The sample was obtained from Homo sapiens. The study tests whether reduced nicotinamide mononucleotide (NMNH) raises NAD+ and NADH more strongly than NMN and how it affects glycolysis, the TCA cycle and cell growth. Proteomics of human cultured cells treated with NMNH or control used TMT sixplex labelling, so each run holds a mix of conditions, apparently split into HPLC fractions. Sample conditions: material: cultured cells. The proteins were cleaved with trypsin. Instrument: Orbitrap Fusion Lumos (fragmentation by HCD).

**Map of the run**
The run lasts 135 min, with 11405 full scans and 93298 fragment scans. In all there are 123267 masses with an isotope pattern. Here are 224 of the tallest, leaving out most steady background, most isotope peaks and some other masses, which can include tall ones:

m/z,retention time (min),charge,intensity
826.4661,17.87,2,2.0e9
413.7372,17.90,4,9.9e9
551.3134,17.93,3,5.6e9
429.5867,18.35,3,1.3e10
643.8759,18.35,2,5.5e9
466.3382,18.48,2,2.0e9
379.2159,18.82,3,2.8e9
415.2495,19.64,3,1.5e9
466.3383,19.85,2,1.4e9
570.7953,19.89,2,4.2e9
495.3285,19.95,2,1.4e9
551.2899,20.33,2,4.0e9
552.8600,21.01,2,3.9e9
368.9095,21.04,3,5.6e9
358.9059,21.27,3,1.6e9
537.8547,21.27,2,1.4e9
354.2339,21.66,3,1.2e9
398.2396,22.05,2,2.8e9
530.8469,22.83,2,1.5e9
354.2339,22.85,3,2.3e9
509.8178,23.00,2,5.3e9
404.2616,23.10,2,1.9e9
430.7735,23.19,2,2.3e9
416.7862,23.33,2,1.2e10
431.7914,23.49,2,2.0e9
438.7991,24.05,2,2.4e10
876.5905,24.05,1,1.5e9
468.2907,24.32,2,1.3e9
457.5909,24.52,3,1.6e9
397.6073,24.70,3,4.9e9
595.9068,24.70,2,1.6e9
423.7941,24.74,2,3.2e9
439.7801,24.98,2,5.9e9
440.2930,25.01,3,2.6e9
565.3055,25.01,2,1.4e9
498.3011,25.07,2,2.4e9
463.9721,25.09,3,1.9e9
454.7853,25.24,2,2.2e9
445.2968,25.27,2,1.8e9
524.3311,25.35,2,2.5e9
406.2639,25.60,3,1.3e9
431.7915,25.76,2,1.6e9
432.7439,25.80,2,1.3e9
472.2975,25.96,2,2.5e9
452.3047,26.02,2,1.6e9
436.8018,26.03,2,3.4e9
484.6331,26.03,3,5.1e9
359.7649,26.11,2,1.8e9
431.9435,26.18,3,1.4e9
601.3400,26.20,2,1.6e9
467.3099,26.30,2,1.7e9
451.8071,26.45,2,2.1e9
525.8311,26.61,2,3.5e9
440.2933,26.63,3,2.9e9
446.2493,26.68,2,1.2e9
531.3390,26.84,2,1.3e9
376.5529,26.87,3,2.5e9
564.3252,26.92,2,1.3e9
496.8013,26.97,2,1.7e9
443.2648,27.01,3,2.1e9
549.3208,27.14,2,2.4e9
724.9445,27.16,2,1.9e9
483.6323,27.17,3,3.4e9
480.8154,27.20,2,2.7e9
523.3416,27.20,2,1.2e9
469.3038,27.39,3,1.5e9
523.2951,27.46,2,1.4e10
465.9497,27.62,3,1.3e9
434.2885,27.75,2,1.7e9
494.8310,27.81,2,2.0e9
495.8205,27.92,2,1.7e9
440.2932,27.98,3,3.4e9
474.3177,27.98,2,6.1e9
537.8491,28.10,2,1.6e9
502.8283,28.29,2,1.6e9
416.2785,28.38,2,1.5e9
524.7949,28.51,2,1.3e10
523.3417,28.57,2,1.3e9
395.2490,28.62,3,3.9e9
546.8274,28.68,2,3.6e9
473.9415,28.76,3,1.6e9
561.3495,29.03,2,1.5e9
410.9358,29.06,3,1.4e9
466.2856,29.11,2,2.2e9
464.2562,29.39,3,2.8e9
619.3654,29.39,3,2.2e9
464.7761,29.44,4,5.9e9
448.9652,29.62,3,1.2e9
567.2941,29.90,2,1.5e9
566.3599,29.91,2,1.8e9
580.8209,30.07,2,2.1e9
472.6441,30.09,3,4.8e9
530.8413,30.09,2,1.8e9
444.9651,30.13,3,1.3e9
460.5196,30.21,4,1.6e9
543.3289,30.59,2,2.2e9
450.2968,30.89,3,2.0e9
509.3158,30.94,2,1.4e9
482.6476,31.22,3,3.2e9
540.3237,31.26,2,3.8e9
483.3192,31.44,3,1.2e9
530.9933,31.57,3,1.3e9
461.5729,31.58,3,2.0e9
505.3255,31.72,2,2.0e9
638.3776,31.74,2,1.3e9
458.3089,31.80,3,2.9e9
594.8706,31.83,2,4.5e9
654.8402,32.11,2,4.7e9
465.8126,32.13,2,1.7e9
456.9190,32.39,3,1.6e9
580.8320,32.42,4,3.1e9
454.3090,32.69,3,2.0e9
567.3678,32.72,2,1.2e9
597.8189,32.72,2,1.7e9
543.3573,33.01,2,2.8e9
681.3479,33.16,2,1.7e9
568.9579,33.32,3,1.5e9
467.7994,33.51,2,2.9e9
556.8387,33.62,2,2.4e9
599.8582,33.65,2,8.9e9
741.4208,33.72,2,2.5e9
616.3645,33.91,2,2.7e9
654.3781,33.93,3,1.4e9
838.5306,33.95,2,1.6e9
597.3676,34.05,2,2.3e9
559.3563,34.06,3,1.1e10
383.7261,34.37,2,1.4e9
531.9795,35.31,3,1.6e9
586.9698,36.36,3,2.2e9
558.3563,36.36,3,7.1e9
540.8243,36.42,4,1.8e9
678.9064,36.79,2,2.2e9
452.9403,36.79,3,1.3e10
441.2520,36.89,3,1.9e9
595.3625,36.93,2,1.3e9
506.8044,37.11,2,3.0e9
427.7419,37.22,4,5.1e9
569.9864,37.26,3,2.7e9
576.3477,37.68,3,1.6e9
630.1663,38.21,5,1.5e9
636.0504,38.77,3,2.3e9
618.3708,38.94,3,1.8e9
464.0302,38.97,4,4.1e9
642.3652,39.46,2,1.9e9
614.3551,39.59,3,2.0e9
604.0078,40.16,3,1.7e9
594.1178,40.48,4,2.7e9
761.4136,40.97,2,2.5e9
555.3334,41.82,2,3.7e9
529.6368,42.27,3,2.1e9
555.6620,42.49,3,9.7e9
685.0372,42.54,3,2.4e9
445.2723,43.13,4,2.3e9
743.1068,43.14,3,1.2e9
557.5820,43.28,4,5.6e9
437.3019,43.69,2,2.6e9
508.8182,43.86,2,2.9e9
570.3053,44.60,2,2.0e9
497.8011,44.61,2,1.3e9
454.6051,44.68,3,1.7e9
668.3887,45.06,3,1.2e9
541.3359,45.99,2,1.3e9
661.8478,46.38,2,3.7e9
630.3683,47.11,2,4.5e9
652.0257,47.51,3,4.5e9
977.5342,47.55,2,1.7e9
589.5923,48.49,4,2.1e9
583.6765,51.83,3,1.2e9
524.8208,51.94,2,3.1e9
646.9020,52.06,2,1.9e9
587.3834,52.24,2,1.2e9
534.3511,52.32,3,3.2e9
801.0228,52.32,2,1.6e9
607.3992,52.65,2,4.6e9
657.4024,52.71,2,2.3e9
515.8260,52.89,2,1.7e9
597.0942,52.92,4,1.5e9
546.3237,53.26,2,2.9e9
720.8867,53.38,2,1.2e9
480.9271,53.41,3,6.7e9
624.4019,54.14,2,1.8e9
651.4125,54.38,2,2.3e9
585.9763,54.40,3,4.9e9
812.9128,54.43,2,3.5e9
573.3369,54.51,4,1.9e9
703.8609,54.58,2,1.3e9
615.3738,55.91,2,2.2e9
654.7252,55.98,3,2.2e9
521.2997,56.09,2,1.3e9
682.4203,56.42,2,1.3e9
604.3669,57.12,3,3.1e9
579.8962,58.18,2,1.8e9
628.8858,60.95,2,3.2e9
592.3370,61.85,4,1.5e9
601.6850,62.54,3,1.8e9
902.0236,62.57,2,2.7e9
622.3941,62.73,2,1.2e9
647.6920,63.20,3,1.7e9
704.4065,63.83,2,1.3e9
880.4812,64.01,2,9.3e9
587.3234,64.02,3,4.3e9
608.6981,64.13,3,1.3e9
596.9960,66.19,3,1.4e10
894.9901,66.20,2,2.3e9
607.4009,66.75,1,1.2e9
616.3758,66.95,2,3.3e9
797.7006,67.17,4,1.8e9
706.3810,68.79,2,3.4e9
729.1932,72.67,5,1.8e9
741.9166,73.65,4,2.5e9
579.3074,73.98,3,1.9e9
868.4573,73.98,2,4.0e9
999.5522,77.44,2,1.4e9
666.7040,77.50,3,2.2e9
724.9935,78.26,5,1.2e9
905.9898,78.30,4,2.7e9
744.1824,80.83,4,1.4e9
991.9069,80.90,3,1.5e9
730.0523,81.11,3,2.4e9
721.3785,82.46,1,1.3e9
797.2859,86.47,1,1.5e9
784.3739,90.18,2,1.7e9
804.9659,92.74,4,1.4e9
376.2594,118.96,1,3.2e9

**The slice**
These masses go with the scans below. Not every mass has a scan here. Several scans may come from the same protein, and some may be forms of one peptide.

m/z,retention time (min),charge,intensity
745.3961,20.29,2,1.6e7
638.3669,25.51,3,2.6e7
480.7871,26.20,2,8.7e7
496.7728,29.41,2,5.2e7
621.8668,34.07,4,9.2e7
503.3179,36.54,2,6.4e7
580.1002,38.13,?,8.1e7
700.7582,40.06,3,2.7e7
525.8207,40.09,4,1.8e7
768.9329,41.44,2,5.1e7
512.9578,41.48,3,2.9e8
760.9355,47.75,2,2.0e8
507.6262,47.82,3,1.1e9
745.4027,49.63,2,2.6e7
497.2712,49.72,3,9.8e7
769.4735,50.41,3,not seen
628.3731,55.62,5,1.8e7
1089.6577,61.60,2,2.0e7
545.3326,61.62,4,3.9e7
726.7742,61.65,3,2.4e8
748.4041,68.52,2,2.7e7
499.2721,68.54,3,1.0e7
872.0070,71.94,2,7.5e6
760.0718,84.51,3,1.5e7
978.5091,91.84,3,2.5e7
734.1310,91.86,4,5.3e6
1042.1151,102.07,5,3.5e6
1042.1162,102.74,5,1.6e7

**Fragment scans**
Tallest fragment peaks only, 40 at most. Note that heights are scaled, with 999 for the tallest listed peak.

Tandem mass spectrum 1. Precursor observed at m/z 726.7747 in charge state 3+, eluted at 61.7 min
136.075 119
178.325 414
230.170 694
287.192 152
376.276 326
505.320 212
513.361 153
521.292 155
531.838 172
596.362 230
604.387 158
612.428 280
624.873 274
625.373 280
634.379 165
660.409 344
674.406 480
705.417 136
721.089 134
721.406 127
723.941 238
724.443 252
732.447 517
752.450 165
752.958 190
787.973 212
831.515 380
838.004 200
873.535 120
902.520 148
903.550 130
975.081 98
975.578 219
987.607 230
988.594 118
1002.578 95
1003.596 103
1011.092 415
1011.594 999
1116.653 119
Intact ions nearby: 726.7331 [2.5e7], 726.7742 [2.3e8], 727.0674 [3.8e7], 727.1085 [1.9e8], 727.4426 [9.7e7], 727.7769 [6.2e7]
Possible sequences: {"(tmt)-GFSIAK(tmt)EGVVGAVEK(tmt)": "confident, 99%"}
Ion assignments:
136.075 119 ?
178.325 414 ?
230.170 694 intact tag
287.192 152 b1
376.276 326 y1
505.320 212 y2
513.361 153 ?
521.292 155 b3
531.838 172 b6++
596.362 230 b7++
604.387 158 y3
612.428 280 ?
624.873 274 b8++
625.373 280 b8++ 13C
634.379 165 b4
660.409 344 ?
674.406 480 b9++
705.417 136 b5
721.089 134 ?
721.406 127 ?
723.941 238 b10++
724.443 252 b10++ 13C
732.447 517 y5
752.450 165 b11++
752.958 190 b11++ 13C
787.973 212 b12++
831.515 380 y6
838.004 200 ?
873.535 120 ?
902.520 148 ?
903.550 130 ?
975.081 98 ?
975.578 219 ?
987.607 230 y8
988.594 118 ?
1002.578 95 ?
1003.596 103 ?
1011.092 415 ?
1011.594 999 ?
1116.653 119 y9

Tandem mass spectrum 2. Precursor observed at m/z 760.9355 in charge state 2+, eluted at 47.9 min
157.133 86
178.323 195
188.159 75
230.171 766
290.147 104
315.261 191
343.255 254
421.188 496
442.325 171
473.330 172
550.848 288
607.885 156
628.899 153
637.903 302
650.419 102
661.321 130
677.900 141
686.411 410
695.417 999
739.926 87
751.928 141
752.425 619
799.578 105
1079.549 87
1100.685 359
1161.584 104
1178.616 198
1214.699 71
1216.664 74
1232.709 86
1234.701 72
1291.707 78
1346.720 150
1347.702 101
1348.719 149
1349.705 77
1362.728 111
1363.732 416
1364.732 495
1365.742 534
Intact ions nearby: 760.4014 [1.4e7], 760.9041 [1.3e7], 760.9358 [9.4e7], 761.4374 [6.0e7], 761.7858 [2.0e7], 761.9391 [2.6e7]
Possible sequences: {"(tmt)-IVK(tmt)WDRDM": "confident, 99%"}
Ion assignments:
157.133 86 ?
178.323 195 ?
188.159 75 ?
230.171 766 intact tag
290.147 104 ?
315.261 191 a1
343.255 254 b1
421.188 496 y3
442.325 171 b2
473.330 172 ?
550.848 288 b5++
607.885 156 ?
628.899 153 b6++
637.903 302 ?
650.419 102 ?
661.321 130 ?
677.900 141 b7-NH3++
686.411 410 b7++
695.417 999 ?
739.926 87 ?
751.928 141 precursor-H2O++
752.425 619 precursor-NH3++
799.578 105 b3
1079.549 87 y6
1100.685 359 b5
1161.584 104 y7-NH3
1178.616 198 y7
1214.699 71 ?
1216.664 74 ?
1232.709 86 ?
1234.701 72 ?
1291.707 78 ?
1346.720 150 ?
1347.702 101 ?
1348.719 149 ?
1349.705 77 ?
1362.728 111 ?
1363.732 416 ?
1364.732 495 ?
1365.742 534 ?

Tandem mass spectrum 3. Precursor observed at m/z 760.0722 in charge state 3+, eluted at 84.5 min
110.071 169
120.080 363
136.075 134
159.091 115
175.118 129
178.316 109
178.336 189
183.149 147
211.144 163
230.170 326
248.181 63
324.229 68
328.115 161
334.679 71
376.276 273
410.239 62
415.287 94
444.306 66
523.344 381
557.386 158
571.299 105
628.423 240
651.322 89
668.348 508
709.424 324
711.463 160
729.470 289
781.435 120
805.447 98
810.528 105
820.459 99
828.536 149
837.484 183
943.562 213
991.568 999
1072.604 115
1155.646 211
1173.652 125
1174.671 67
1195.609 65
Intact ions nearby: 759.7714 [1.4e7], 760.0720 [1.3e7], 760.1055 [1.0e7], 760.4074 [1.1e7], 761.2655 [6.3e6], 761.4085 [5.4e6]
Possible sequences: {"GK(tmt)FQDNFEFVQWFK(tmt)": "confident, 99%"}
Ion assignments:
110.071 169 ?
120.080 363 F immonium
136.075 134 ?
159.091 115 W immonium
175.118 129 ?
178.316 109 ?
178.336 189 ?
183.149 147 ?
211.144 163 ?
230.170 326 intact tag
248.181 63 ?
324.229 68 ?
328.115 161 ?
334.679 71 ?
376.276 273 y1
410.239 62 ?
415.287 94 b2
444.306 66 ?
523.344 381 y2
557.386 158 ?
571.299 105 ?
628.423 240 ?
651.322 89 ?
668.348 508 ?
709.424 324 y3
711.463 160 ?
729.470 289 ?
781.435 120 ?
805.447 98 b5
810.528 105 ?
820.459 99 y4-NH3
828.536 149 ?
837.484 183 y4
943.562 213 ?
991.568 999 ?
1072.604 115 ?
1155.646 211 ?
1173.652 125 ?
1174.671 67 ?
1195.609 65 ?

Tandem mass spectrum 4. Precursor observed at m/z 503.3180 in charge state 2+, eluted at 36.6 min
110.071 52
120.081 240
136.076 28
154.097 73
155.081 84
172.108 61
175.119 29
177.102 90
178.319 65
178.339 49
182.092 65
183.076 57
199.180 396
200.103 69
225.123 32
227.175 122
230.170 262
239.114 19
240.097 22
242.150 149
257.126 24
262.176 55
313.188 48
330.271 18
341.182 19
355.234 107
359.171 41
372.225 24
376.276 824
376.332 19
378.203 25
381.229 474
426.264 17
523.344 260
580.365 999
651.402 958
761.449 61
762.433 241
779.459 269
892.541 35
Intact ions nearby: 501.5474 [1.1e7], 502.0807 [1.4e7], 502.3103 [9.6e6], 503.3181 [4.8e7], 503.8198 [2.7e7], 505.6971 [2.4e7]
Possible sequences: {"ILQAGFK(tmt)": "confident, 99%"}
Ion assignments:
110.071 52 ?
120.081 240 F immonium
136.076 28 ?
154.097 73 ?
155.081 84 ?
172.108 61 QA-CO internal
175.119 29 ?
177.102 90 ?
178.319 65 ?
178.339 49 ?
182.092 65 ?
183.076 57 ?
199.180 396 a2
200.103 69 QA internal
225.123 32 ?
227.175 122 b2
230.170 262 intact tag
239.114 19 ?
240.097 22 ?
242.150 149 LQ internal
257.126 24 QAG internal
262.176 55 ?
313.188 48 LQA internal
330.271 18 ?
341.182 19 ?
355.234 107 b3
359.171 41 ?
372.225 24 ?
376.276 824 y1
376.332 19 ?
378.203 25 ?
381.229 474 ?
426.264 17 ?
523.344 260 y2
580.365 999 y3
651.402 958 y4
761.449 61 ?
762.433 241 y5-NH3
779.459 269 y5
892.541 35 y6

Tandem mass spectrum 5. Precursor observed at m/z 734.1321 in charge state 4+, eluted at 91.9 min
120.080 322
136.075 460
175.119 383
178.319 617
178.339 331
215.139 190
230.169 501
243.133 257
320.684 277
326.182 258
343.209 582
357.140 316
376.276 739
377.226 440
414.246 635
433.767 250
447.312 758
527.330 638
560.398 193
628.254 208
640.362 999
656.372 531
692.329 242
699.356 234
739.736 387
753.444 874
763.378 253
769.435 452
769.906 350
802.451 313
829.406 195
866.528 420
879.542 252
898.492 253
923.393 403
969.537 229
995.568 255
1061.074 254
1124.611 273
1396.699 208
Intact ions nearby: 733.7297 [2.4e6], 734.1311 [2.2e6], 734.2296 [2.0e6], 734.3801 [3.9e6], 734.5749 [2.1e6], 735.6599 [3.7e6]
Possible sequences: {"(tmt)-GAGPQLLEELDNAPGSDAAELELAPAR": "confident, 99%"}
Ion assignments:
120.080 322 ?
136.075 460 ?
175.119 383 y1
178.319 617 ?
178.339 331 ?
215.139 190 LE-CO internal
230.169 501 intact tag
243.133 257 LE internal
320.684 277 ?
326.182 258 y3-NH3
343.209 582 y3
357.140 316 PGSD internal
376.276 739 ?
377.226 440 ?
414.246 635 y4
433.767 250 ?
447.312 758 ?
527.330 638 y5
560.398 193 ?
628.254 208 ?
640.362 999 b5
656.372 531 y6
692.329 242 ?
699.356 234 ?
739.736 387 ?
753.444 874 b6
763.378 253 ?
769.435 452 ?
769.906 350 ?
802.451 313 ?
829.406 195 ?
866.528 420 b7
879.542 252 ?
898.492 253 y8
923.393 403 ?
969.537 229 y9
995.568 255 b8
1061.074 254 ?
1124.611 273 b9
1396.699 208 y14

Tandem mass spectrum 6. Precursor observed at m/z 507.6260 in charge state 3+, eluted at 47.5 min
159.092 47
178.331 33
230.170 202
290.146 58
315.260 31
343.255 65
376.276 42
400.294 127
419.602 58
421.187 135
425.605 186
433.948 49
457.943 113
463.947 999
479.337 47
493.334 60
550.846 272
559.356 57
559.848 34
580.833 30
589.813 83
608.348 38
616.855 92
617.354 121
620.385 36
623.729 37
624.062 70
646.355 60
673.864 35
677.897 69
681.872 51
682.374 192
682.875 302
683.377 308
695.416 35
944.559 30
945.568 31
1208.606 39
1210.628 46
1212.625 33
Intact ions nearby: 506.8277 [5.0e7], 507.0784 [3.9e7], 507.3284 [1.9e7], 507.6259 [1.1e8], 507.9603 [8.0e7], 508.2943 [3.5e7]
The same neutral mass as scan 2, at another charge and at about the same time. Shared peaks include that scan's b1, b5++ and y3.
Possible sequences: {"(tmt)-IVK(tmt)WDRDM": "confident, 99%"}
Ion assignments:
159.092 47 W immonium
178.331 33 ?
230.170 202 intact tag
290.146 58 ?
315.260 31 a1
343.255 65 b1
376.276 42 ?
400.294 127 b3++
419.602 58 ?
421.187 135 y3
425.605 186 ?
433.948 49 ?
457.943 113 ?
463.947 999 ?
479.337 47 ?
493.334 60 b4++
550.846 272 b5++
559.356 57 ?
559.848 34 ?
580.833 30 ?
589.813 83 y7++
608.348 38 ?
616.855 92 ?
617.354 121 ?
620.385 36 b6-NH3++
623.729 37 ?
624.062 70 ?
646.355 60 ?
673.864 35 ?
677.897 69 b7-NH3++
681.872 51 ?
682.374 192 ?
682.875 302 ?
683.377 308 ?
695.416 35 ?
944.559 30 ?
945.568 31 ?
1208.606 39 ?
1210.628 46 ?
1212.625 33 ?

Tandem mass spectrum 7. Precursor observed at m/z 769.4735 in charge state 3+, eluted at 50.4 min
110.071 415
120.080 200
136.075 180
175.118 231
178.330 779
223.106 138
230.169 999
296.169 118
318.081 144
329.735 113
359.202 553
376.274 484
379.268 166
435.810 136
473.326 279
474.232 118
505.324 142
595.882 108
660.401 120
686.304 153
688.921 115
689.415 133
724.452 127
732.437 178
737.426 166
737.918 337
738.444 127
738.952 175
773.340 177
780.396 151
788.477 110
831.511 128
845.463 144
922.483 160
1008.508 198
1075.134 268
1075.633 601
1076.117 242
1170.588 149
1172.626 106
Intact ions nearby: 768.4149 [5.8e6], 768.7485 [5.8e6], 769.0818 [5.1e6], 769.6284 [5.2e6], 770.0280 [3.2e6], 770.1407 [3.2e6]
Possible sequences: {"K(tmt)GFSIAK(tmt)EGVVGAVEK(tmt)": "possible, 45%", "(tmt)-KGFSIAK(tmt)EGVVGAVEK(tmt)": "possible, 40%"}
Localization is not certain.
Ion assignments for the first candidate:
110.071 415 ?
120.080 200 F immonium
136.075 180 ?
175.118 231 ?
178.330 779 ?
223.106 138 ?
230.169 999 intact tag
296.169 118 ?
318.081 144 ?
329.735 113 ?
359.202 553 ?
376.274 484 y1
379.268 166 ?
435.810 136 ?
473.326 279 ?
474.232 118 ?
505.324 142 y2
595.882 108 b7++
660.401 120 b8++
686.304 153 ?
688.921 115 b9++
689.415 133 ?
724.452 127 ?
732.437 178 y5
737.426 166 ?
737.918 337 ?
738.444 127 b10++
738.952 175 b10++ 13C
773.340 177 ?
780.396 151 ?
788.477 110 ?
831.511 128 y6
845.463 144 ?
922.483 160 ?
1008.508 198 ?
1075.134 268 ?
1075.633 601 ?
1076.117 242 ?
1170.588 149 ?
1172.626 106 ?

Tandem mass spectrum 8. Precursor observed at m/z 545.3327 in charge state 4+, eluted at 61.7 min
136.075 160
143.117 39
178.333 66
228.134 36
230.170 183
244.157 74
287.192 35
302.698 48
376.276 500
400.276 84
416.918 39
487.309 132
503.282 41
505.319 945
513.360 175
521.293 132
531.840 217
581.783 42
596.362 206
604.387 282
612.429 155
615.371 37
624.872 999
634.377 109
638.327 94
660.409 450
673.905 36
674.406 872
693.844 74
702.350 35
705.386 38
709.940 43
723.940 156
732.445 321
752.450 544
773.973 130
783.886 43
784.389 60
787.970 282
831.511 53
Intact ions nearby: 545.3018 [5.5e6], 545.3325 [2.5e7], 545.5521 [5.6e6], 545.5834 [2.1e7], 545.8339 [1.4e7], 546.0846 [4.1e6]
The same neutral mass as scan 1, in a different charge state and at about the same time. Shared peaks include that scan's b10++, b11++, b12++, y1, y2, y3, y5 and y6.
Possible sequences: {"(tmt)-GFSIAK(tmt)EGVVGAVEK(tmt)": "confident, 99%"}
Ion assignments:
136.075 160 ?
143.117 39 ?
178.333 66 ?
228.134 36 VGA internal
230.170 183 intact tag
244.157 74 y2-H2O++
287.192 35 b1
302.698 48 y3++
376.276 500 y1
400.276 84 ?
416.918 39 ?
487.309 132 y2-H2O
503.282 41 b3-H2O
505.319 945 y2
513.360 175 ?
521.293 132 b3
531.840 217 b6++
581.783 42 ?
596.362 206 b7++
604.387 282 y3
612.429 155 ?
615.371 37 AK(tmt)EG internal
624.872 999 b8++
634.377 109 b4
638.327 94 ?
660.409 450 ?
673.905 36 ?
674.406 872 b9++
693.844 74 ?
702.350 35 ?
705.386 38 ?
709.940 43 ?
723.940 156 b10++
732.445 321 y5
752.450 544 b11++
773.973 130 ?
783.886 43 ?
784.389 60 ?
787.970 282 b12++
831.511 53 y6

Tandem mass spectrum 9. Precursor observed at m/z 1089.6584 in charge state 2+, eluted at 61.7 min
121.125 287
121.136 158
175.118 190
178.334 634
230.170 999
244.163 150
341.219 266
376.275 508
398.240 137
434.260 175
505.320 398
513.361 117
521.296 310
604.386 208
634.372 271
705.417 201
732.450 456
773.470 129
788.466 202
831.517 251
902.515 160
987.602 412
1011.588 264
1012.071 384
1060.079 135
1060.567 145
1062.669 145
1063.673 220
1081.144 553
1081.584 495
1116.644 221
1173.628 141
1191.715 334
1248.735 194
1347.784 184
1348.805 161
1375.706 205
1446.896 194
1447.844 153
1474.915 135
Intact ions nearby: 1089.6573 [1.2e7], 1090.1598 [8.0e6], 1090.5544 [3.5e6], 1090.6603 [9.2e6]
The same neutral mass as scan 1, in a different charge state and at about the same time. Recurring here: scan 1's b5, y1, y2, y3, y5, y6, y8 and y9.
Possible sequences: {"(tmt)-GFSIAK(tmt)EGVVGAVEK(tmt)": "confident, 99%"}
Ion assignments:
121.125 287 ?
121.136 158 ?
175.118 190 ?
178.334 634 ?
230.170 999 intact tag
244.163 150 ?
341.219 266 ?
376.275 508 y1
398.240 137 ?
434.260 175 b2
505.320 398 y2
513.361 117 ?
521.296 310 b3
604.386 208 y3
634.372 271 b4
705.417 201 b5
732.450 456 y5
773.470 129 ?
788.466 202 ?
831.517 251 y6
902.515 160 ?
987.602 412 y8
1011.588 264 ?
1012.071 384 ?
1060.079 135 ?
1060.567 145 ?
1062.669 145 b6
1063.673 220 ?
1081.144 553 precursor-NH3++
1081.584 495 ?
1116.644 221 y9
1173.628 141 ?
1191.715 334 b7
1248.735 194 b8
1347.784 184 b9
1348.805 161 ?
1375.706 205 ?
1446.896 194 b10
1447.844 153 ?
1474.915 135 ?

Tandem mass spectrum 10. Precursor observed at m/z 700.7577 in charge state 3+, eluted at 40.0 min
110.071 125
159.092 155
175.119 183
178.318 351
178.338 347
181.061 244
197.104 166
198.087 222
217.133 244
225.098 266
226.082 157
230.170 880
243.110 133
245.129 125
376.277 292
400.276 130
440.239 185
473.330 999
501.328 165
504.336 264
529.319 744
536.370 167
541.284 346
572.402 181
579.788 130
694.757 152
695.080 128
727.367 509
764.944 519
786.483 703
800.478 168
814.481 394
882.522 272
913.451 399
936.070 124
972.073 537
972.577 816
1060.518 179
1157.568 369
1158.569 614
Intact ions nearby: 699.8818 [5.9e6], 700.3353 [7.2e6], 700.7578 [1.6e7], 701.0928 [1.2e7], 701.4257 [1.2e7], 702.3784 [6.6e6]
Possible sequences: {"(tmt)-GLEPSQSTAAK(tmt)VPK(tmt)": "probable, 90%"}
Ion assignments:
110.071 125 ?
159.092 155 ?
175.119 183 ?
178.318 351 ?
178.338 347 ?
181.061 244 ?
197.104 166 ?
198.087 222 ?
217.133 244 ?
225.098 266 ?
226.082 157 ?
230.170 880 intact tag
243.110 133 ?
245.129 125 ?
376.277 292 y1
400.276 130 b2
440.239 185 ?
473.330 999 y2
501.328 165 a3
504.336 264 ?
529.319 744 b3
536.370 167 y6++
541.284 346 ?
572.402 181 y3
579.788 130 ?
694.757 152 precursor-H2O+++
695.080 128 precursor-NH3+++
727.367 509 ?
764.944 519 b11++
786.483 703 y11++
800.478 168 ?
814.481 394 b12++
882.522 272 ?
913.451 399 ?
936.070 124 ?
972.073 537 ?
972.577 816 ?
1060.518 179 ?
1157.568 369 ?
1158.569 614 ?

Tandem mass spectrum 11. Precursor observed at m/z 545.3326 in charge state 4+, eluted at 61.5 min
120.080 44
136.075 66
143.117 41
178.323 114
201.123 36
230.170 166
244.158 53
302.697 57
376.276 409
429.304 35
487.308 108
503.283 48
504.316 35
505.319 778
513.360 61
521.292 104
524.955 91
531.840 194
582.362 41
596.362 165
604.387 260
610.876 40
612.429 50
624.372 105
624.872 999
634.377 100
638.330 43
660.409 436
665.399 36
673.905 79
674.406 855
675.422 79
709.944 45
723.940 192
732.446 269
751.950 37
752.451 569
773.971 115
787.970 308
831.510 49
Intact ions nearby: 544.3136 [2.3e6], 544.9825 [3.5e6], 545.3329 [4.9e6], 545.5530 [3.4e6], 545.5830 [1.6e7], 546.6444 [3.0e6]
Same precursor as scan 8 and at about the same time. Shared peaks include that scan's b11++, b12++, y1, y2, y3, y3++, y5 and y6.
Possible sequences: {"(tmt)-GFSIAK(tmt)EGVVGAVEK(tmt)": "confident, 99%"}
Ion assignments:
120.080 44 F immonium
136.075 66 ?
143.117 41 ?
178.323 114 ?
201.123 36 SI internal
230.170 166 intact tag
244.158 53 y2-H2O++
302.697 57 y3++
376.276 409 y1
429.304 35 AK(tmt) internal
487.308 108 y2-H2O
503.283 48 b3-H2O
504.316 35 ?
505.319 778 y2
513.360 61 ?
521.292 104 b3
524.955 91 ?
531.840 194 b6++
582.362 41 y13+++
596.362 165 b7++
604.387 260 y3
610.876 40 ?
612.429 50 ?
624.372 105 ?
624.872 999 b8++
634.377 100 b4
638.330 43 ?
660.409 436 ?
665.399 36 b9-H2O++
673.905 79 ?
674.406 855 b9++
675.422 79 y4
709.944 45 ?
723.940 192 b10++
732.446 269 y5
751.950 37 ?
752.451 569 b11++
773.971 115 ?
787.970 308 b12++
831.510 49 y6

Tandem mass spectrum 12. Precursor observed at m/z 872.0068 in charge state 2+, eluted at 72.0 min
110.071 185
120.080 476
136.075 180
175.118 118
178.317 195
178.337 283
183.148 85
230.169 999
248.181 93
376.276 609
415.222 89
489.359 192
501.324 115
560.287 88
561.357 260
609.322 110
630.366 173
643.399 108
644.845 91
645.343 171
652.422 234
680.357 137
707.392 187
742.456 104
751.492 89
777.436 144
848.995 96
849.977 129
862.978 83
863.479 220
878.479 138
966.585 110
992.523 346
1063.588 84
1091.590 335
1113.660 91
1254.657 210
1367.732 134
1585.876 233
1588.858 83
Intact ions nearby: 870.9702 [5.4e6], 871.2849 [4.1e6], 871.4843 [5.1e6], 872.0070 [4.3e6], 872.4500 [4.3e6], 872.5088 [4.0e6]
Possible sequences: {"(tmt)-AK(lac)EFTNVYIK(tmt)": "likely, 75%"}
Ion assignments:
110.071 185 ?
120.080 476 F immonium
136.075 180 Y immonium
175.118 118 ?
178.317 195 ?
178.337 283 ?
183.148 85 ?
230.169 999 intact tag
248.181 93 ?
376.276 609 y1
415.222 89 ?
489.359 192 y2
501.324 115 b2
560.287 88 ?
561.357 260 ?
609.322 110 ?
630.366 173 b3
643.399 108 ?
644.845 91 ?
645.343 171 ?
652.422 234 y3
680.357 137 ?
707.392 187 ?
742.456 104 ?
751.492 89 y4
777.436 144 b4
848.995 96 ?
849.977 129 ?
862.978 83 ?
863.479 220 ?
878.479 138 b5
966.585 110 y6
992.523 346 b6
1063.588 84 ?
1091.590 335 b7
1113.660 91 y7
1254.657 210 b8
1367.732 134 b9
1585.876 233 ?
1588.858 83 ?

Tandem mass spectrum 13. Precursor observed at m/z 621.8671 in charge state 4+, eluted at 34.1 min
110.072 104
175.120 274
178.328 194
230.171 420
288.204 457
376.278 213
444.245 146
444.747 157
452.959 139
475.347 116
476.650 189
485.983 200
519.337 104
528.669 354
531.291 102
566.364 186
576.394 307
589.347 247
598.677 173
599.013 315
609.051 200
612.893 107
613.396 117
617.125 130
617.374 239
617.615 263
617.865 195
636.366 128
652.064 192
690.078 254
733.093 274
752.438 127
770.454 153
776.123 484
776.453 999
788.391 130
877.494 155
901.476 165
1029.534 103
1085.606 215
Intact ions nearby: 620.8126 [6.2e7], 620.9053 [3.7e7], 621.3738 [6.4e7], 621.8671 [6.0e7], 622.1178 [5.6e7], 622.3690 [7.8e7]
Possible sequences: {"(tmt)-GSK(tmt)PGK(tmt)NVQLQENEIR": "confident, 99%"}
Ion assignments:
110.072 104 ?
175.120 274 y1
178.328 194 ?
230.171 420 intact tag
288.204 457 y2
376.278 213 ?
444.245 146 ?
444.747 157 ?
452.959 139 b7+++
475.347 116 ?
476.650 189 ?
485.983 200 b8+++
519.337 104 ?
528.669 354 b9+++
531.291 102 y4
566.364 186 b10+++
576.394 307 ?
589.347 247 ?
598.677 173 ?
599.013 315 ?
609.051 200 b11+++
612.893 107 ?
613.396 117 b6-NH3++
617.125 130 ?
617.374 239 precursor-H2O++++
617.615 263 precursor-NH3++++
617.865 195 precursor-NH3++++ 13C
636.366 128 ?
652.064 192 b12+++
690.078 254 b13+++
733.093 274 b14+++
752.438 127 ?
770.454 153 ?
776.123 484 ?
776.453 999 ?
788.391 130 y6
877.494 155 y13++
901.476 165 y7
1029.534 103 y8
1085.606 215 ?

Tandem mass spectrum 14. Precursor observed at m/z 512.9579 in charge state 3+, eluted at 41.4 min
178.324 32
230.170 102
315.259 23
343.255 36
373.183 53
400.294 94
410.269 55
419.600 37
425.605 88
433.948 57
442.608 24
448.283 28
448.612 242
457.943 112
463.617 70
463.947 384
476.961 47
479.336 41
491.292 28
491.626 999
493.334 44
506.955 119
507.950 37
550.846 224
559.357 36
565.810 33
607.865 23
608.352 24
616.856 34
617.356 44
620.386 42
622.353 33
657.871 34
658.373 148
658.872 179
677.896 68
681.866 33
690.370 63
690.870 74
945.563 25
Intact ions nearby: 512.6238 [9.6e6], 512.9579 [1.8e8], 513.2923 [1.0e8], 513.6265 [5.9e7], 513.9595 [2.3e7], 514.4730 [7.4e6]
Relative to scan 6, the neutral mass is about 16.00 Da heavier. Recurring here: that scan's b1, b3++, b4++ and b5++.
Possible sequences: {"(tmt)-IVK(tmt)WDRDM(ox)": "confident, 99%"}
Ion assignments:
178.324 32 ?
230.170 102 intact tag
315.259 23 a1
343.255 36 b1
373.183 53 y3-CH4SO
400.294 94 b3++
410.269 55 ?
419.600 37 ?
425.605 88 ?
433.948 57 ?
442.608 24 ?
448.283 28 ?
448.612 242 ?
457.943 112 ?
463.617 70 ?
463.947 384 ?
476.961 47 ?
479.336 41 ?
491.292 28 ?
491.626 999 precursor-CH4SO+++
493.334 44 b4++
506.955 119 precursor-H2O+++
507.950 37 ?
550.846 224 b5++
559.357 36 ?
565.810 33 ?
607.865 23 ?
608.352 24 ?
616.856 34 ?
617.356 44 ?
620.386 42 b6-NH3++
622.353 33 ?
657.871 34 ?
658.373 148 ?
658.872 179 ?
677.896 68 b7-NH3++
681.866 33 ?
690.370 63 ?
690.870 74 ?
945.563 25 ?

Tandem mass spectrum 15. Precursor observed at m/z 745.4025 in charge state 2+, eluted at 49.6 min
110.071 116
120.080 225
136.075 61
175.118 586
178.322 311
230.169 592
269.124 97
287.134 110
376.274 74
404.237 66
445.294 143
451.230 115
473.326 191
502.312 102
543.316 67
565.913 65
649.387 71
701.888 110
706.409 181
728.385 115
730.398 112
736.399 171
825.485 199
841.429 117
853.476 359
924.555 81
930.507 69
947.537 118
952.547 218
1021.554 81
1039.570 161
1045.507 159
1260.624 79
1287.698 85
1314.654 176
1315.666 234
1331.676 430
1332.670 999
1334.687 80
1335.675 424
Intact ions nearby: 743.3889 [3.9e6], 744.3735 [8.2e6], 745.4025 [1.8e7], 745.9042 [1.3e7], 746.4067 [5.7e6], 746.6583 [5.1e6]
Possible sequences: {"SK(tmt)GFGFVSFER": "confident, 99%"}
Ion assignments:
110.071 116 ?
120.080 225 F immonium
136.075 61 ?
175.118 586 y1
178.322 311 ?
230.169 592 intact tag
269.124 97 ?
287.134 110 y2-NH3
376.274 74 ?
404.237 66 ?
445.294 143 b2
451.230 115 y3
473.326 191 ?
502.312 102 b3
543.316 67 ?
565.913 65 ?
649.387 71 b4
701.888 110 y10++
706.409 181 b5
728.385 115 ?
730.398 112 ?
736.399 171 precursor-H2O++
825.485 199 a6
841.429 117 y7
853.476 359 b6
924.555 81 a7
930.507 69 ?
947.537 118 ?
952.547 218 b7
1021.554 81 b8-H2O
1039.570 161 b8
1045.507 159 y9
1260.624 79 ?
1287.698 85 a10
1314.654 176 ?
1315.666 234 b10
1331.676 430 ?
1332.670 999 ?
1334.687 80 ?
1335.675 424 ?

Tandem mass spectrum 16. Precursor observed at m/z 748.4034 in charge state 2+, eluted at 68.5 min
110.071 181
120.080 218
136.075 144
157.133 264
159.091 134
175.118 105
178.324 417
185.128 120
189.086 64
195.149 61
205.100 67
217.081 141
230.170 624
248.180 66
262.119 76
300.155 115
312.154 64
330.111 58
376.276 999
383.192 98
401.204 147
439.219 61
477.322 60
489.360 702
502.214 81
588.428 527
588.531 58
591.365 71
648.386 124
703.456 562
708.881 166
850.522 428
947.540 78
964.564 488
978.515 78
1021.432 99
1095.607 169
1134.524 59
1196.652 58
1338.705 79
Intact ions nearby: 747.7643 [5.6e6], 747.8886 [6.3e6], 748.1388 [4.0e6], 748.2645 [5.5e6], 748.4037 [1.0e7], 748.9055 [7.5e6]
Possible sequences: {"ALDTMNFDVIK(tmt)": "confident, 99%"}
Ion assignments:
110.071 181 ?
120.080 218 F immonium
136.075 144 ?
157.133 264 a2
159.091 134 ?
175.118 105 ?
178.324 417 ?
185.128 120 b2
189.086 64 DT-CO internal
195.149 61 ?
205.100 67 ?
217.081 141 DT internal
230.170 624 intact tag
248.180 66 ?
262.119 76 NF internal
300.155 115 b3
312.154 64 ?
330.111 58 ?
376.276 999 y1
383.192 98 b4-H2O
401.204 147 b4
439.219 61 ?
477.322 60 ?
489.360 702 y2
502.214 81 ?
588.428 527 y3
588.531 58 ?
591.365 71 ?
648.386 124 ?
703.456 562 y4
708.881 166 ?
850.522 428 y5
947.540 78 y6-NH3
964.564 488 y6
978.515 78 ?
1021.432 99 ?
1095.607 169 y7
1134.524 59 ?
1196.652 58 y8
1338.705 79 ?

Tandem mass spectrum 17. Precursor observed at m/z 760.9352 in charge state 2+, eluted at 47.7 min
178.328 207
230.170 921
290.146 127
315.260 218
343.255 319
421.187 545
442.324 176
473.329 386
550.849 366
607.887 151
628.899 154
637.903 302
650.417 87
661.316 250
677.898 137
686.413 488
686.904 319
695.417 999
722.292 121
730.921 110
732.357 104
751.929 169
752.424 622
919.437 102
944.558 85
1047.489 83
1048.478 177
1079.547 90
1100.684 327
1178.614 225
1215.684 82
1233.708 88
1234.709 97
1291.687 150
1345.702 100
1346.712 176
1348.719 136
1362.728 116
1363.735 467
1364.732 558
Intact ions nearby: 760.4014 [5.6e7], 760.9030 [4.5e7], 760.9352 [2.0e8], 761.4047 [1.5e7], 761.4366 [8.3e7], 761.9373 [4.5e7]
Same neutral mass as scan 6, at another charge and at about the same time. Recurring here: that scan's b1, b5++ and y3.
Possible sequences: {"(tmt)-IVK(tmt)WDRDM": "confident, 99%"}
Ion assignments:
178.328 207 ?
230.170 921 intact tag
290.146 127 ?
315.260 218 a1
343.255 319 b1
421.187 545 y3
442.324 176 b2
473.329 386 ?
550.849 366 b5++
607.887 151 ?
628.899 154 b6++
637.903 302 ?
650.417 87 ?
661.316 250 ?
677.898 137 b7-NH3++
686.413 488 b7++
686.904 319 ?
695.417 999 ?
722.292 121 y5
730.921 110 ?
732.357 104 ?
751.929 169 precursor-H2O++
752.424 622 precursor-NH3++
919.437 102 ?
944.558 85 ?
1047.489 83 ?
1048.478 177 ?
1079.547 90 y6
1100.684 327 b5
1178.614 225 y7
1215.684 82 ?
1233.708 88 ?
1234.709 97 ?
1291.687 150 ?
1345.702 100 ?
1346.712 176 ?
1348.719 136 ?
1362.728 116 ?
1363.735 467 ?
1364.732 558 ?

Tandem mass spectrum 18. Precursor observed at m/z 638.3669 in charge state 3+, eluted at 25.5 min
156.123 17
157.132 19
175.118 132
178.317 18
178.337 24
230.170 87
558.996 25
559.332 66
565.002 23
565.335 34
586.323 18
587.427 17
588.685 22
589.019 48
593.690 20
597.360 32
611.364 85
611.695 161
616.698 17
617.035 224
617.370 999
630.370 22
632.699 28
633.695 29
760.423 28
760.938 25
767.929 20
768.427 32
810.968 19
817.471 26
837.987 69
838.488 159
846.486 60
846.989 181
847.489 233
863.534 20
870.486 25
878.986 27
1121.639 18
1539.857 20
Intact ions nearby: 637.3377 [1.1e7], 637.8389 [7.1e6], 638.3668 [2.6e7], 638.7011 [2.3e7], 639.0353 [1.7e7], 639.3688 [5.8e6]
Possible sequences: {"(tmt)-K(tmt)FEQM(ox)K(tmt)QDR": "probable, 90%"}
Ion assignments:
156.123 17 ?
157.132 19 ?
175.118 132 y1
178.317 18 ?
178.337 24 ?
230.170 87 intact tag
558.996 25 ?
559.332 66 ?
565.002 23 ?
565.335 34 ?
586.323 18 ?
587.427 17 b1
588.685 22 ?
589.019 48 ?
593.690 20 ?
597.360 32 ?
611.364 85 ?
611.695 161 ?
616.698 17 ?
617.035 224 precursor-CH4SO+++
617.370 999 ?
630.370 22 ?
632.699 28 precursor-NH3+++
633.695 29 ?
760.423 28 ?
760.938 25 ?
767.929 20 ?
768.427 32 ?
810.968 19 ?
817.471 26 ?
837.987 69 ?
838.488 159 ?
846.486 60 ?
846.989 181 ?
847.489 233 ?
863.534 20 b3
870.486 25 ?
878.986 27 ?
1121.639 18 ?
1539.857 20 ?

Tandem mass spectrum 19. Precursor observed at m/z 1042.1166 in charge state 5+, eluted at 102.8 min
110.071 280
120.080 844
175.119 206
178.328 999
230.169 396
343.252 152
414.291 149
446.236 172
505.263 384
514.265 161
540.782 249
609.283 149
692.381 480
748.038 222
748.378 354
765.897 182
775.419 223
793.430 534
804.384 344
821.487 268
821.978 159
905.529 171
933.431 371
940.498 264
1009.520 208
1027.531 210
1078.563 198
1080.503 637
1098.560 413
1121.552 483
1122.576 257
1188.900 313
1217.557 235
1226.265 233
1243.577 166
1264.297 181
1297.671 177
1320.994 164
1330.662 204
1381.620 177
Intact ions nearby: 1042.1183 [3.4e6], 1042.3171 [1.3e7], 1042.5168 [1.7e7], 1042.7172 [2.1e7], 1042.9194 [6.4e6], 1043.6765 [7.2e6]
Possible sequences: {"(tmt)-ALYDTFSAFGNILSC(cam)K(tmt)VVC(cam)DEN(deam)GSK(tmt)GYGFVHFETQEAAER via the M+1 peak": "probable, 85%"}
Ion assignments:
110.071 280 H immonium
120.080 844 F immonium
175.119 206 y1
178.328 999 ?
230.169 396 intact tag
343.252 152 ?
414.291 149 b2
446.236 172 y4
505.263 384 ?
514.265 161 ?
540.782 249 ?
609.283 149 y10++
692.381 480 b4
748.038 222 y18+++
748.378 354 y18+++ 13C
765.897 182 ?
775.419 223 b5-H2O
793.430 534 b5
804.384 344 y7
821.487 268 ?
821.978 159 ?
905.529 171 ?
933.431 371 y8
940.498 264 b6
1009.520 208 b7-H2O
1027.531 210 b7
1078.563 198 ?
1080.503 637 y9
1098.560 413 b8
1121.552 483 y18++
1122.576 257 ?
1188.900 313 ?
1217.557 235 y10
1226.265 233 y28+++
1243.577 166 y20++
1264.297 181 ?
1297.671 177 ?
1320.994 164 y31+++
1330.662 204 ?
1381.620 177 ?

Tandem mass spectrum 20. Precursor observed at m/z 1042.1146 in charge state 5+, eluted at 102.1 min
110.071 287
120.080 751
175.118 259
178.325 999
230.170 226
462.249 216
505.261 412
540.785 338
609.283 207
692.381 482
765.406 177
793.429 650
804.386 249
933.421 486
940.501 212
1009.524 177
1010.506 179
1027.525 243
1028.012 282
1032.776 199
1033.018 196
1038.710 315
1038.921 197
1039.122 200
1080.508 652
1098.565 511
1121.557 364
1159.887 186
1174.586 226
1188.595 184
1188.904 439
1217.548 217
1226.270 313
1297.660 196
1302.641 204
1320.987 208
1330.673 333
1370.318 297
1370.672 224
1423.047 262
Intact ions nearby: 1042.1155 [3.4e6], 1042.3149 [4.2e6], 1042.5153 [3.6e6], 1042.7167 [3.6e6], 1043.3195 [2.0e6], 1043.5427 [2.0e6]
Possible sequences: {"(tmt)-ALYDTFSAFGNILSC(cam)K(tmt)VVC(cam)DEN(deam)GSK(tmt)GYGFVHFETQEAAER via the M+1 peak": "probable, 90%"}
Ion assignments:
110.071 287 H immonium
120.080 751 F immonium
175.118 259 y1
178.325 999 ?
230.170 226 intact tag
462.249 216 ?
505.261 412 ?
540.785 338 ?
609.283 207 y10++
692.381 482 b4
765.406 177 ?
793.429 650 b5
804.386 249 y7
933.421 486 y8
940.501 212 b6
1009.524 177 b7-H2O
1010.506 179 ?
1027.525 243 b7
1028.012 282 ?
1032.776 199 ?
1033.018 196 ?
1038.710 315 ?
1038.921 197 ?
1039.122 200 ?
1080.508 652 y9
1098.565 511 b8
1121.557 364 y18++
1159.887 186 ?
1174.586 226 ?
1188.595 184 ?
1188.904 439 ?
1217.548 217 y10
1226.270 313 y28+++
1297.660 196 ?
1302.641 204 b10
1320.987 208 y31+++
1330.673 333 ?
1370.318 297 ?
1370.672 224 ?
1423.047 262 ?

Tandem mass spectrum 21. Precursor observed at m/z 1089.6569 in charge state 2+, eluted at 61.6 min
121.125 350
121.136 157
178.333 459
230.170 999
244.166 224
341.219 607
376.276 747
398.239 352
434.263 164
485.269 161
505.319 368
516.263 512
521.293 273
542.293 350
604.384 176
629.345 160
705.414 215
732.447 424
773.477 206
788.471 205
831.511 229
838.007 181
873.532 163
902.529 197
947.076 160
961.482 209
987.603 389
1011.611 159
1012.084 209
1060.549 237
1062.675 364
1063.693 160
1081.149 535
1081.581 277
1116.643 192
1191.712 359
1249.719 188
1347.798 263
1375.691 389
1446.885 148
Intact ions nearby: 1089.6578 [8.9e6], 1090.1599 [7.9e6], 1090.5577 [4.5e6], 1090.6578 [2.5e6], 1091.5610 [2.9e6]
Same neutral mass as scan 11, at another charge and at about the same time. Recurring here: that scan's b3, y1, y2, y3, y5 and y6.
Possible sequences: {"(tmt)-GFSIAK(tmt)EGVVGAVEK(tmt)": "confident, 99%"}
Ion assignments:
121.125 350 ?
121.136 157 ?
178.333 459 ?
230.170 999 intact tag
244.166 224 ?
341.219 607 ?
376.276 747 y1
398.239 352 ?
434.263 164 b2
485.269 161 ?
505.319 368 y2
516.263 512 ?
521.293 273 b3
542.293 350 ?
604.384 176 y3
629.345 160 ?
705.414 215 b5
732.447 424 y5
773.477 206 ?
788.471 205 ?
831.511 229 y6
838.007 181 ?
873.532 163 ?
902.529 197 ?
947.076 160 ?
961.482 209 ?
987.603 389 y8
1011.611 159 ?
1012.084 209 ?
1060.549 237 ?
1062.675 364 b6
1063.693 160 ?
1081.149 535 precursor-NH3++
1081.581 277 ?
1116.643 192 y9
1191.712 359 b7
1249.719 188 ?
1347.798 263 b9
1375.691 389 ?
1446.885 148 b10

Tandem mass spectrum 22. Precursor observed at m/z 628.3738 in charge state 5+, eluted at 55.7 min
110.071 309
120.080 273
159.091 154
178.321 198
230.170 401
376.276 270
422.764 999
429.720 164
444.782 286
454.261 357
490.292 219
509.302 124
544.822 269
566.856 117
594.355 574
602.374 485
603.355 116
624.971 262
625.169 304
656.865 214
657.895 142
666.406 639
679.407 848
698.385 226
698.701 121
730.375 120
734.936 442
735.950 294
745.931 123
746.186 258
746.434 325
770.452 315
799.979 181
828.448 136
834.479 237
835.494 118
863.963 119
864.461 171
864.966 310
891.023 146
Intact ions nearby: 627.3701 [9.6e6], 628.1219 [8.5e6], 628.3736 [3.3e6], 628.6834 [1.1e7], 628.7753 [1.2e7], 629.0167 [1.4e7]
Possible sequences: {"(tmt)-SK(tmt)VDEAVAVLQAHQAK(tmt)EAAQK(tmt)": "confident, 99%"}
Ion assignments:
110.071 309 H immonium
120.080 273 ?
159.091 154 ?
178.321 198 ?
230.170 401 intact tag
376.276 270 y1
422.764 999 ?
429.720 164 ?
444.782 286 b4++
454.261 357 ?
490.292 219 y9+++
509.302 124 b5++
544.822 269 b6++
566.856 117 y6++
594.355 574 b7++
602.374 485 y7++
603.355 116 ?
624.971 262 precursor-NH3^5
625.169 304 precursor-NH3^5 13C
656.865 214 ?
657.895 142 y8-NH3++
666.406 639 y8++
679.407 848 b9++
698.385 226 ?
698.701 121 ?
730.375 120 ?
734.936 442 y9++
735.950 294 b10++
745.931 123 ?
746.186 258 ?
746.434 325 ?
770.452 315 y10++
799.979 181 b11++
828.448 136 ?
834.479 237 y11++
835.494 118 b12++
863.963 119 ?
864.461 171 ?
864.966 310 ?
891.023 146 y12++

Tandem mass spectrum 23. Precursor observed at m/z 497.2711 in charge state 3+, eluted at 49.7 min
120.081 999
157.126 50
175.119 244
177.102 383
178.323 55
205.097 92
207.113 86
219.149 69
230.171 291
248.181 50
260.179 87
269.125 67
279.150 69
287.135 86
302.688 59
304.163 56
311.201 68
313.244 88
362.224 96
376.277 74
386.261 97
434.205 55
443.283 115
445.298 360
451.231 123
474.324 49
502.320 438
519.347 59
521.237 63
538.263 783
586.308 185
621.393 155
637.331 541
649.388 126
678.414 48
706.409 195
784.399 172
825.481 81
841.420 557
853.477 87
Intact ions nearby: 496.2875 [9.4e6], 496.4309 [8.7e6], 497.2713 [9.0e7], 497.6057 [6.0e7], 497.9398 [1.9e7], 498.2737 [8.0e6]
The same neutral mass as scan 15, in a different charge state and at about the same time. The peaks in common include that scan's b2, b3, b4, b5, b6, y1, y3 and y7.
Possible sequences: {"SK(tmt)GFGFVSFER": "confident, 99%"}
Ion assignments:
120.081 999 F immonium
157.126 50 ?
175.119 244 y1
177.102 383 GF-CO internal
178.323 55 ?
205.097 92 GF internal
207.113 86 ?
219.149 69 ?
230.171 291 intact tag
248.181 50 ?
260.179 87 ?
269.125 67 ?
279.150 69 ?
287.135 86 y2-NH3
302.688 59 ?
304.163 56 y2
311.201 68 ?
313.244 88 ?
362.224 96 ?
376.277 74 ?
386.261 97 ?
434.205 55 y3-NH3
443.283 115 ?
445.298 360 b2
451.231 123 y3
474.324 49 a3
502.320 438 b3
519.347 59 ?
521.237 63 y4-NH3
538.263 783 y4
586.308 185 ?
621.393 155 a4
637.331 541 y5
649.388 126 b4
678.414 48 a5
706.409 195 b5
784.399 172 y6
825.481 81 a6
841.420 557 y7
853.477 87 b6

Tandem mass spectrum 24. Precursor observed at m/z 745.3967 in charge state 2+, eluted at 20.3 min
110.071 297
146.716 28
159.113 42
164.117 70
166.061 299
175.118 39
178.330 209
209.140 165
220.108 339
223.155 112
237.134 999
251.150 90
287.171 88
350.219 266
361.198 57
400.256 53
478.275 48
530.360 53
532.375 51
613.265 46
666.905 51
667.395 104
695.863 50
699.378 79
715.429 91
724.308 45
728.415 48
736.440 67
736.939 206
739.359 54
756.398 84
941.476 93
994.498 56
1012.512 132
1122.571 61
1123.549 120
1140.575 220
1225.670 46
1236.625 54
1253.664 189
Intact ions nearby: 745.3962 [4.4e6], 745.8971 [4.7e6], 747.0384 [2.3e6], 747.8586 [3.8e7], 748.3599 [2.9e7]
Possible sequences: unknown

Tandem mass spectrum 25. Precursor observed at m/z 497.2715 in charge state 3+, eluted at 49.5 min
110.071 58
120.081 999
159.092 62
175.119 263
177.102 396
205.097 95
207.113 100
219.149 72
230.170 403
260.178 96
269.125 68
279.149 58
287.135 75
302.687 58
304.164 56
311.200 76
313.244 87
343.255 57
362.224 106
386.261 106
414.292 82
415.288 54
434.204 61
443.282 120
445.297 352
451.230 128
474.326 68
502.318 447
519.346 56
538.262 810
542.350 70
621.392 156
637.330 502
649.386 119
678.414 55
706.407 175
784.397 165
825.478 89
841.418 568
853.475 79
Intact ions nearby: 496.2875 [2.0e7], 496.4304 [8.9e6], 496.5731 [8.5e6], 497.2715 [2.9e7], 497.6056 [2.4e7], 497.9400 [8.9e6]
Same precursor as scan 23 and at about the same time. Recurring here: that scan's b6, y1, y2, y3, y4, y5, y6 and y7.
Possible sequences: {"SK(tmt)GFGFVSFER": "confident, 99%"}
Ion assignments:
110.071 58 ?
120.081 999 F immonium
159.092 62 ?
175.119 263 y1
177.102 396 GF-CO internal
205.097 95 GF internal
207.113 100 ?
219.149 72 ?
230.170 403 intact tag
260.178 96 ?
269.125 68 ?
279.149 58 ?
287.135 75 y2-NH3
302.687 58 ?
304.164 56 y2
311.200 76 ?
313.244 87 ?
343.255 57 ?
362.224 106 ?
386.261 106 ?
414.292 82 ?
415.288 54 K(tmt)G internal
434.204 61 y3-NH3
443.282 120 ?
445.297 352 b2
451.230 128 y3
474.326 68 a3
502.318 447 b3
519.346 56 ?
538.262 810 y4
542.350 70 ?
621.392 156 a4
637.330 502 y5
649.386 119 b4
678.414 55 a5
706.407 175 b5
784.397 165 y6
825.478 89 a6
841.418 568 y7
853.475 79 b6

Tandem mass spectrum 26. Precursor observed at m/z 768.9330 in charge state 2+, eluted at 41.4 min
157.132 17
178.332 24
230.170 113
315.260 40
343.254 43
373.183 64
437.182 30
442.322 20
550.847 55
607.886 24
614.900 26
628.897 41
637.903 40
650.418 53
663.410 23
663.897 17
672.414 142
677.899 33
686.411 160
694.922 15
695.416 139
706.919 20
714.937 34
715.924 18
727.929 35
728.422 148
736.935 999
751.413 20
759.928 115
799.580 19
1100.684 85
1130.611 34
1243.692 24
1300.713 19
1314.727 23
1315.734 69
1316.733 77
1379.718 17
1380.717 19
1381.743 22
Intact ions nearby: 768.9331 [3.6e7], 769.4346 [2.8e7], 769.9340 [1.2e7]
Compared with scan 2, the neutral mass is about 15.99 Da heavier. Shared peaks include that scan's b1, b2, b3, b5, b5++, b6++ and b7++. Moved by the same mass: scan 2's y3 to 437.182.
Possible sequences: {"(tmt)-IVK(tmt)WDRDM(ox)": "confident, 99%"}
Ion assignments:
157.132 17 ?
178.332 24 ?
230.170 113 intact tag
315.260 40 a1
343.254 43 b1
373.183 64 y3-CH4SO
437.182 30 y3
442.322 20 b2
550.847 55 b5++
607.886 24 ?
614.900 26 ?
628.897 41 b6++
637.903 40 ?
650.418 53 ?
663.410 23 ?
663.897 17 ?
672.414 142 ?
677.899 33 b7-NH3++
686.411 160 b7++
694.922 15 ?
695.416 139 ?
706.919 20 ?
714.937 34 ?
715.924 18 ?
727.929 35 ?
728.422 148 ?
736.935 999 precursor-CH4SO++
751.413 20 ?
759.928 115 precursor-H2O++
799.580 19 b3
1100.684 85 b5
1130.611 34 y7-CH4SO
1243.692 24 ?
1300.713 19 ?
1314.727 23 ?
1315.734 69 ?
1316.733 77 ?
1379.718 17 ?
1380.717 19 ?
1381.743 22 ?

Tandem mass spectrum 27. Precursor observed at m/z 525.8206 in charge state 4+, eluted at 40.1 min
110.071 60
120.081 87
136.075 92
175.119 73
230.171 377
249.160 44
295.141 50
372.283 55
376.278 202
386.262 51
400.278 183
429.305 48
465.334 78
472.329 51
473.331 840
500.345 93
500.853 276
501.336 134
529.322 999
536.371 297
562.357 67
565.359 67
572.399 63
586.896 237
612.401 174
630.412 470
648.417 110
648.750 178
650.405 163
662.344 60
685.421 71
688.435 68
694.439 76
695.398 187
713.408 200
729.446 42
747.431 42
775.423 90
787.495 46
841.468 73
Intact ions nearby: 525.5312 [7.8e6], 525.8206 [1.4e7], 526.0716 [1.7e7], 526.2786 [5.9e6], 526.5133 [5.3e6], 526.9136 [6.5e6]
Same neutral mass as scan 10, in a different charge state and at about the same time. Recurring here: scan 10's b2, b3, y1, y2, y3 and y6++.
Possible sequences: {"(tmt)-GLEPSQSTAAK(tmt)VPK(tmt)": "confident, 99%"}
Ion assignments:
110.071 60 ?
120.081 87 ?
136.075 92 ?
175.119 73 ?
230.171 377 intact tag
249.160 44 ?
295.141 50 ?
372.283 55 a2
376.278 202 y1
386.262 51 ?
400.278 183 b2
429.305 48 AK(tmt) internal
465.334 78 y4++
472.329 51 ?
473.331 840 y2
500.345 93 AAK(tmt) internal
500.853 276 y5++
501.336 134 ?
529.322 999 b3
536.371 297 y6++
562.357 67 ?
565.359 67 ?
572.399 63 y3
586.896 237 y7++
612.401 174 ?
630.412 470 y8++
648.417 110 ?
648.750 178 ?
650.405 163 ?
662.344 60 ?
685.421 71 ?
688.435 68 ?
694.439 76 y9++
695.398 187 b5-H2O
713.408 200 b5
729.446 42 y10-NH3++
747.431 42 ?
775.423 90 ?
787.495 46 ?
841.468 73 b6

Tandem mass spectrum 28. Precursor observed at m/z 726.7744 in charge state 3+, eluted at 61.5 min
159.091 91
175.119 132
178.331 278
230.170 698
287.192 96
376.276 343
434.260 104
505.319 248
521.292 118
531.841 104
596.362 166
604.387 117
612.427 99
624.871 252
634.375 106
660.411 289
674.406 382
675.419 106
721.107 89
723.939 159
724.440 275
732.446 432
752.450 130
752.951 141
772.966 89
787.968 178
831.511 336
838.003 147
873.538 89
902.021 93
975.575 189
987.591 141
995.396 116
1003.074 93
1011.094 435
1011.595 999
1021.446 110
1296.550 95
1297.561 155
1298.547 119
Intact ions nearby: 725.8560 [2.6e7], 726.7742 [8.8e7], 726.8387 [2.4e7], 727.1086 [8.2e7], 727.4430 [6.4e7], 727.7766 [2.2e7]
Same neutral mass as scan 11, at another charge and at about the same time. The peaks in common include that scan's b11++, b12++, y1, y2, y3, y4, y5 and y6.
Possible sequences: {"(tmt)-GFSIAK(tmt)EGVVGAVEK(tmt)": "confident, 99%"}
Ion assignments:
159.091 91 ?
175.119 132 ?
178.331 278 ?
230.170 698 intact tag
287.192 96 b1
376.276 343 y1
434.260 104 b2
505.319 248 y2
521.292 118 b3
531.841 104 b6++
596.362 166 b7++
604.387 117 y3
612.427 99 ?
624.871 252 b8++
634.375 106 b4
660.411 289 ?
674.406 382 b9++
675.419 106 y4
721.107 89 precursor-NH3+++
723.939 159 b10++
724.440 275 b10++ 13C
732.446 432 y5
752.450 130 b11++
752.951 141 b11++ 13C
772.966 89 y11++
787.968 178 b12++
831.511 336 y6
838.003 147 ?
873.538 89 ?
902.021 93 b14++
975.575 189 ?
987.591 141 ?
995.396 116 ?
1003.074 93 ?
1011.094 435 ?
1011.595 999 ?
1021.446 110 ?
1296.550 95 ?
1297.561 155 ?
1298.547 119 ?

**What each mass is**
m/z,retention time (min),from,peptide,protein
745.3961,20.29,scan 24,not assigned,-
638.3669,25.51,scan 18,(tmt)-K(tmt)FEQM(ox)K(tmt)QDR,PABPC1
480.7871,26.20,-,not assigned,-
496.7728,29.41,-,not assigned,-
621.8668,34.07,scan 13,(tmt)-GSK(tmt)PGK(tmt)NVQLQENEIR,PPP1CC
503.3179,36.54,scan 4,ILQAGFK(tmt),MAPRE1
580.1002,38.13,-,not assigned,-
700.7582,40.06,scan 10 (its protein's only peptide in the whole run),(tmt)-GLEPSQSTAAK(tmt)VPK(tmt),DDX24 (rests on one peptide)
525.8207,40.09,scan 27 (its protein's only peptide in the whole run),(tmt)-GLEPSQSTAAK(tmt)VPK(tmt),DDX24 (rests on one peptide)
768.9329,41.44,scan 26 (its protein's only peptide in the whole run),(tmt)-IVK(tmt)WDRDM(ox),B2M (rests on one peptide)
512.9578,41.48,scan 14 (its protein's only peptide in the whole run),(tmt)-IVK(tmt)WDRDM(ox),B2M (rests on one peptide)
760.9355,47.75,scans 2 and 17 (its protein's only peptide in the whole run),(tmt)-IVK(tmt)WDRDM,B2M (rests on one peptide)
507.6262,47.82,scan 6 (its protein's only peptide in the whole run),(tmt)-IVK(tmt)WDRDM,B2M (rests on one peptide)
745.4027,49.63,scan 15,SK(tmt)GFGFVSFER,PABPC1 (or a close relative)
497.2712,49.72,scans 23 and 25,SK(tmt)GFGFVSFER,PABPC1 (or a close relative)
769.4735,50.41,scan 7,K(tmt)GFSIAK(tmt)EGVVGAVEK(tmt) (site uncertain),SNCG
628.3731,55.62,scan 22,(tmt)-SK(tmt)VDEAVAVLQAHQAK(tmt)EAAQK(tmt),PABPC1
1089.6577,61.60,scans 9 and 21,(tmt)-GFSIAK(tmt)EGVVGAVEK(tmt),SNCG
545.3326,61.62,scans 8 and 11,(tmt)-GFSIAK(tmt)EGVVGAVEK(tmt),SNCG
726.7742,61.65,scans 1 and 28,(tmt)-GFSIAK(tmt)EGVVGAVEK(tmt),SNCG
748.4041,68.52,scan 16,ALDTMNFDVIK(tmt),PABPC1 (or a close relative)
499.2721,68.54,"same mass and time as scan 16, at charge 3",ALDTMNFDVIK(tmt),PABPC1 (or a close relative)
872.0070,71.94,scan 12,(tmt)-AK(lac)EFTNVYIK(tmt) (uncertain),"PABPC1 (or a close relative), if the peptide is right"
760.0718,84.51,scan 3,GK(tmt)FQDNFEFVQWFK(tmt),MAPRE1
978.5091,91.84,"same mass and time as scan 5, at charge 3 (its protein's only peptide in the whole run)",(tmt)-GAGPQLLEELDNAPGSDAAELELAPAR,ZNHIT2 (rests on one peptide)
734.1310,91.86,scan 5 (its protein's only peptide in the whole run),(tmt)-GAGPQLLEELDNAPGSDAAELELAPAR,ZNHIT2 (rests on one peptide)
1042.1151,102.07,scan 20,(tmt)-ALYDTFSAFGNILSC(cam)K(tmt)VVC(cam)DEN(deam)GSK(tmt)GYGFVHFETQEAAER via the M+1 peak,PABPC1
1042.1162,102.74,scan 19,(tmt)-ALYDTFSAFGNILSC(cam)K(tmt)VVC(cam)DEN(deam)GSK(tmt)GYGFVHFETQEAAER via the M+1 peak,PABPC1

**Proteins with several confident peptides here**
- Scans 1, 7, 8, 9, 11, 21 and 28: 2 peptides of Gamma-synuclein (SNCG, O76070). These scans cover residues 6-21 of its 127 residues.
- Scans 3 and 4: 2 peptides of Microtubule-associated protein RP/EB family member 1 (MAPRE1, Q15691). These scans cover residues 77-83 and 99-112 of its 268 residues.
- Scans 15, 16, 18, 19, 20, 22, 23 and 25: 5 peptides of Polyadenylate-binding protein 1 (PABPC1, P11940). These scans cover residues 68-78, 114-153, 230-240, 279-287 and 605-625 of its 636 residues. 2 of the peptides could also come from a close relative. Scan 12 may belong here too.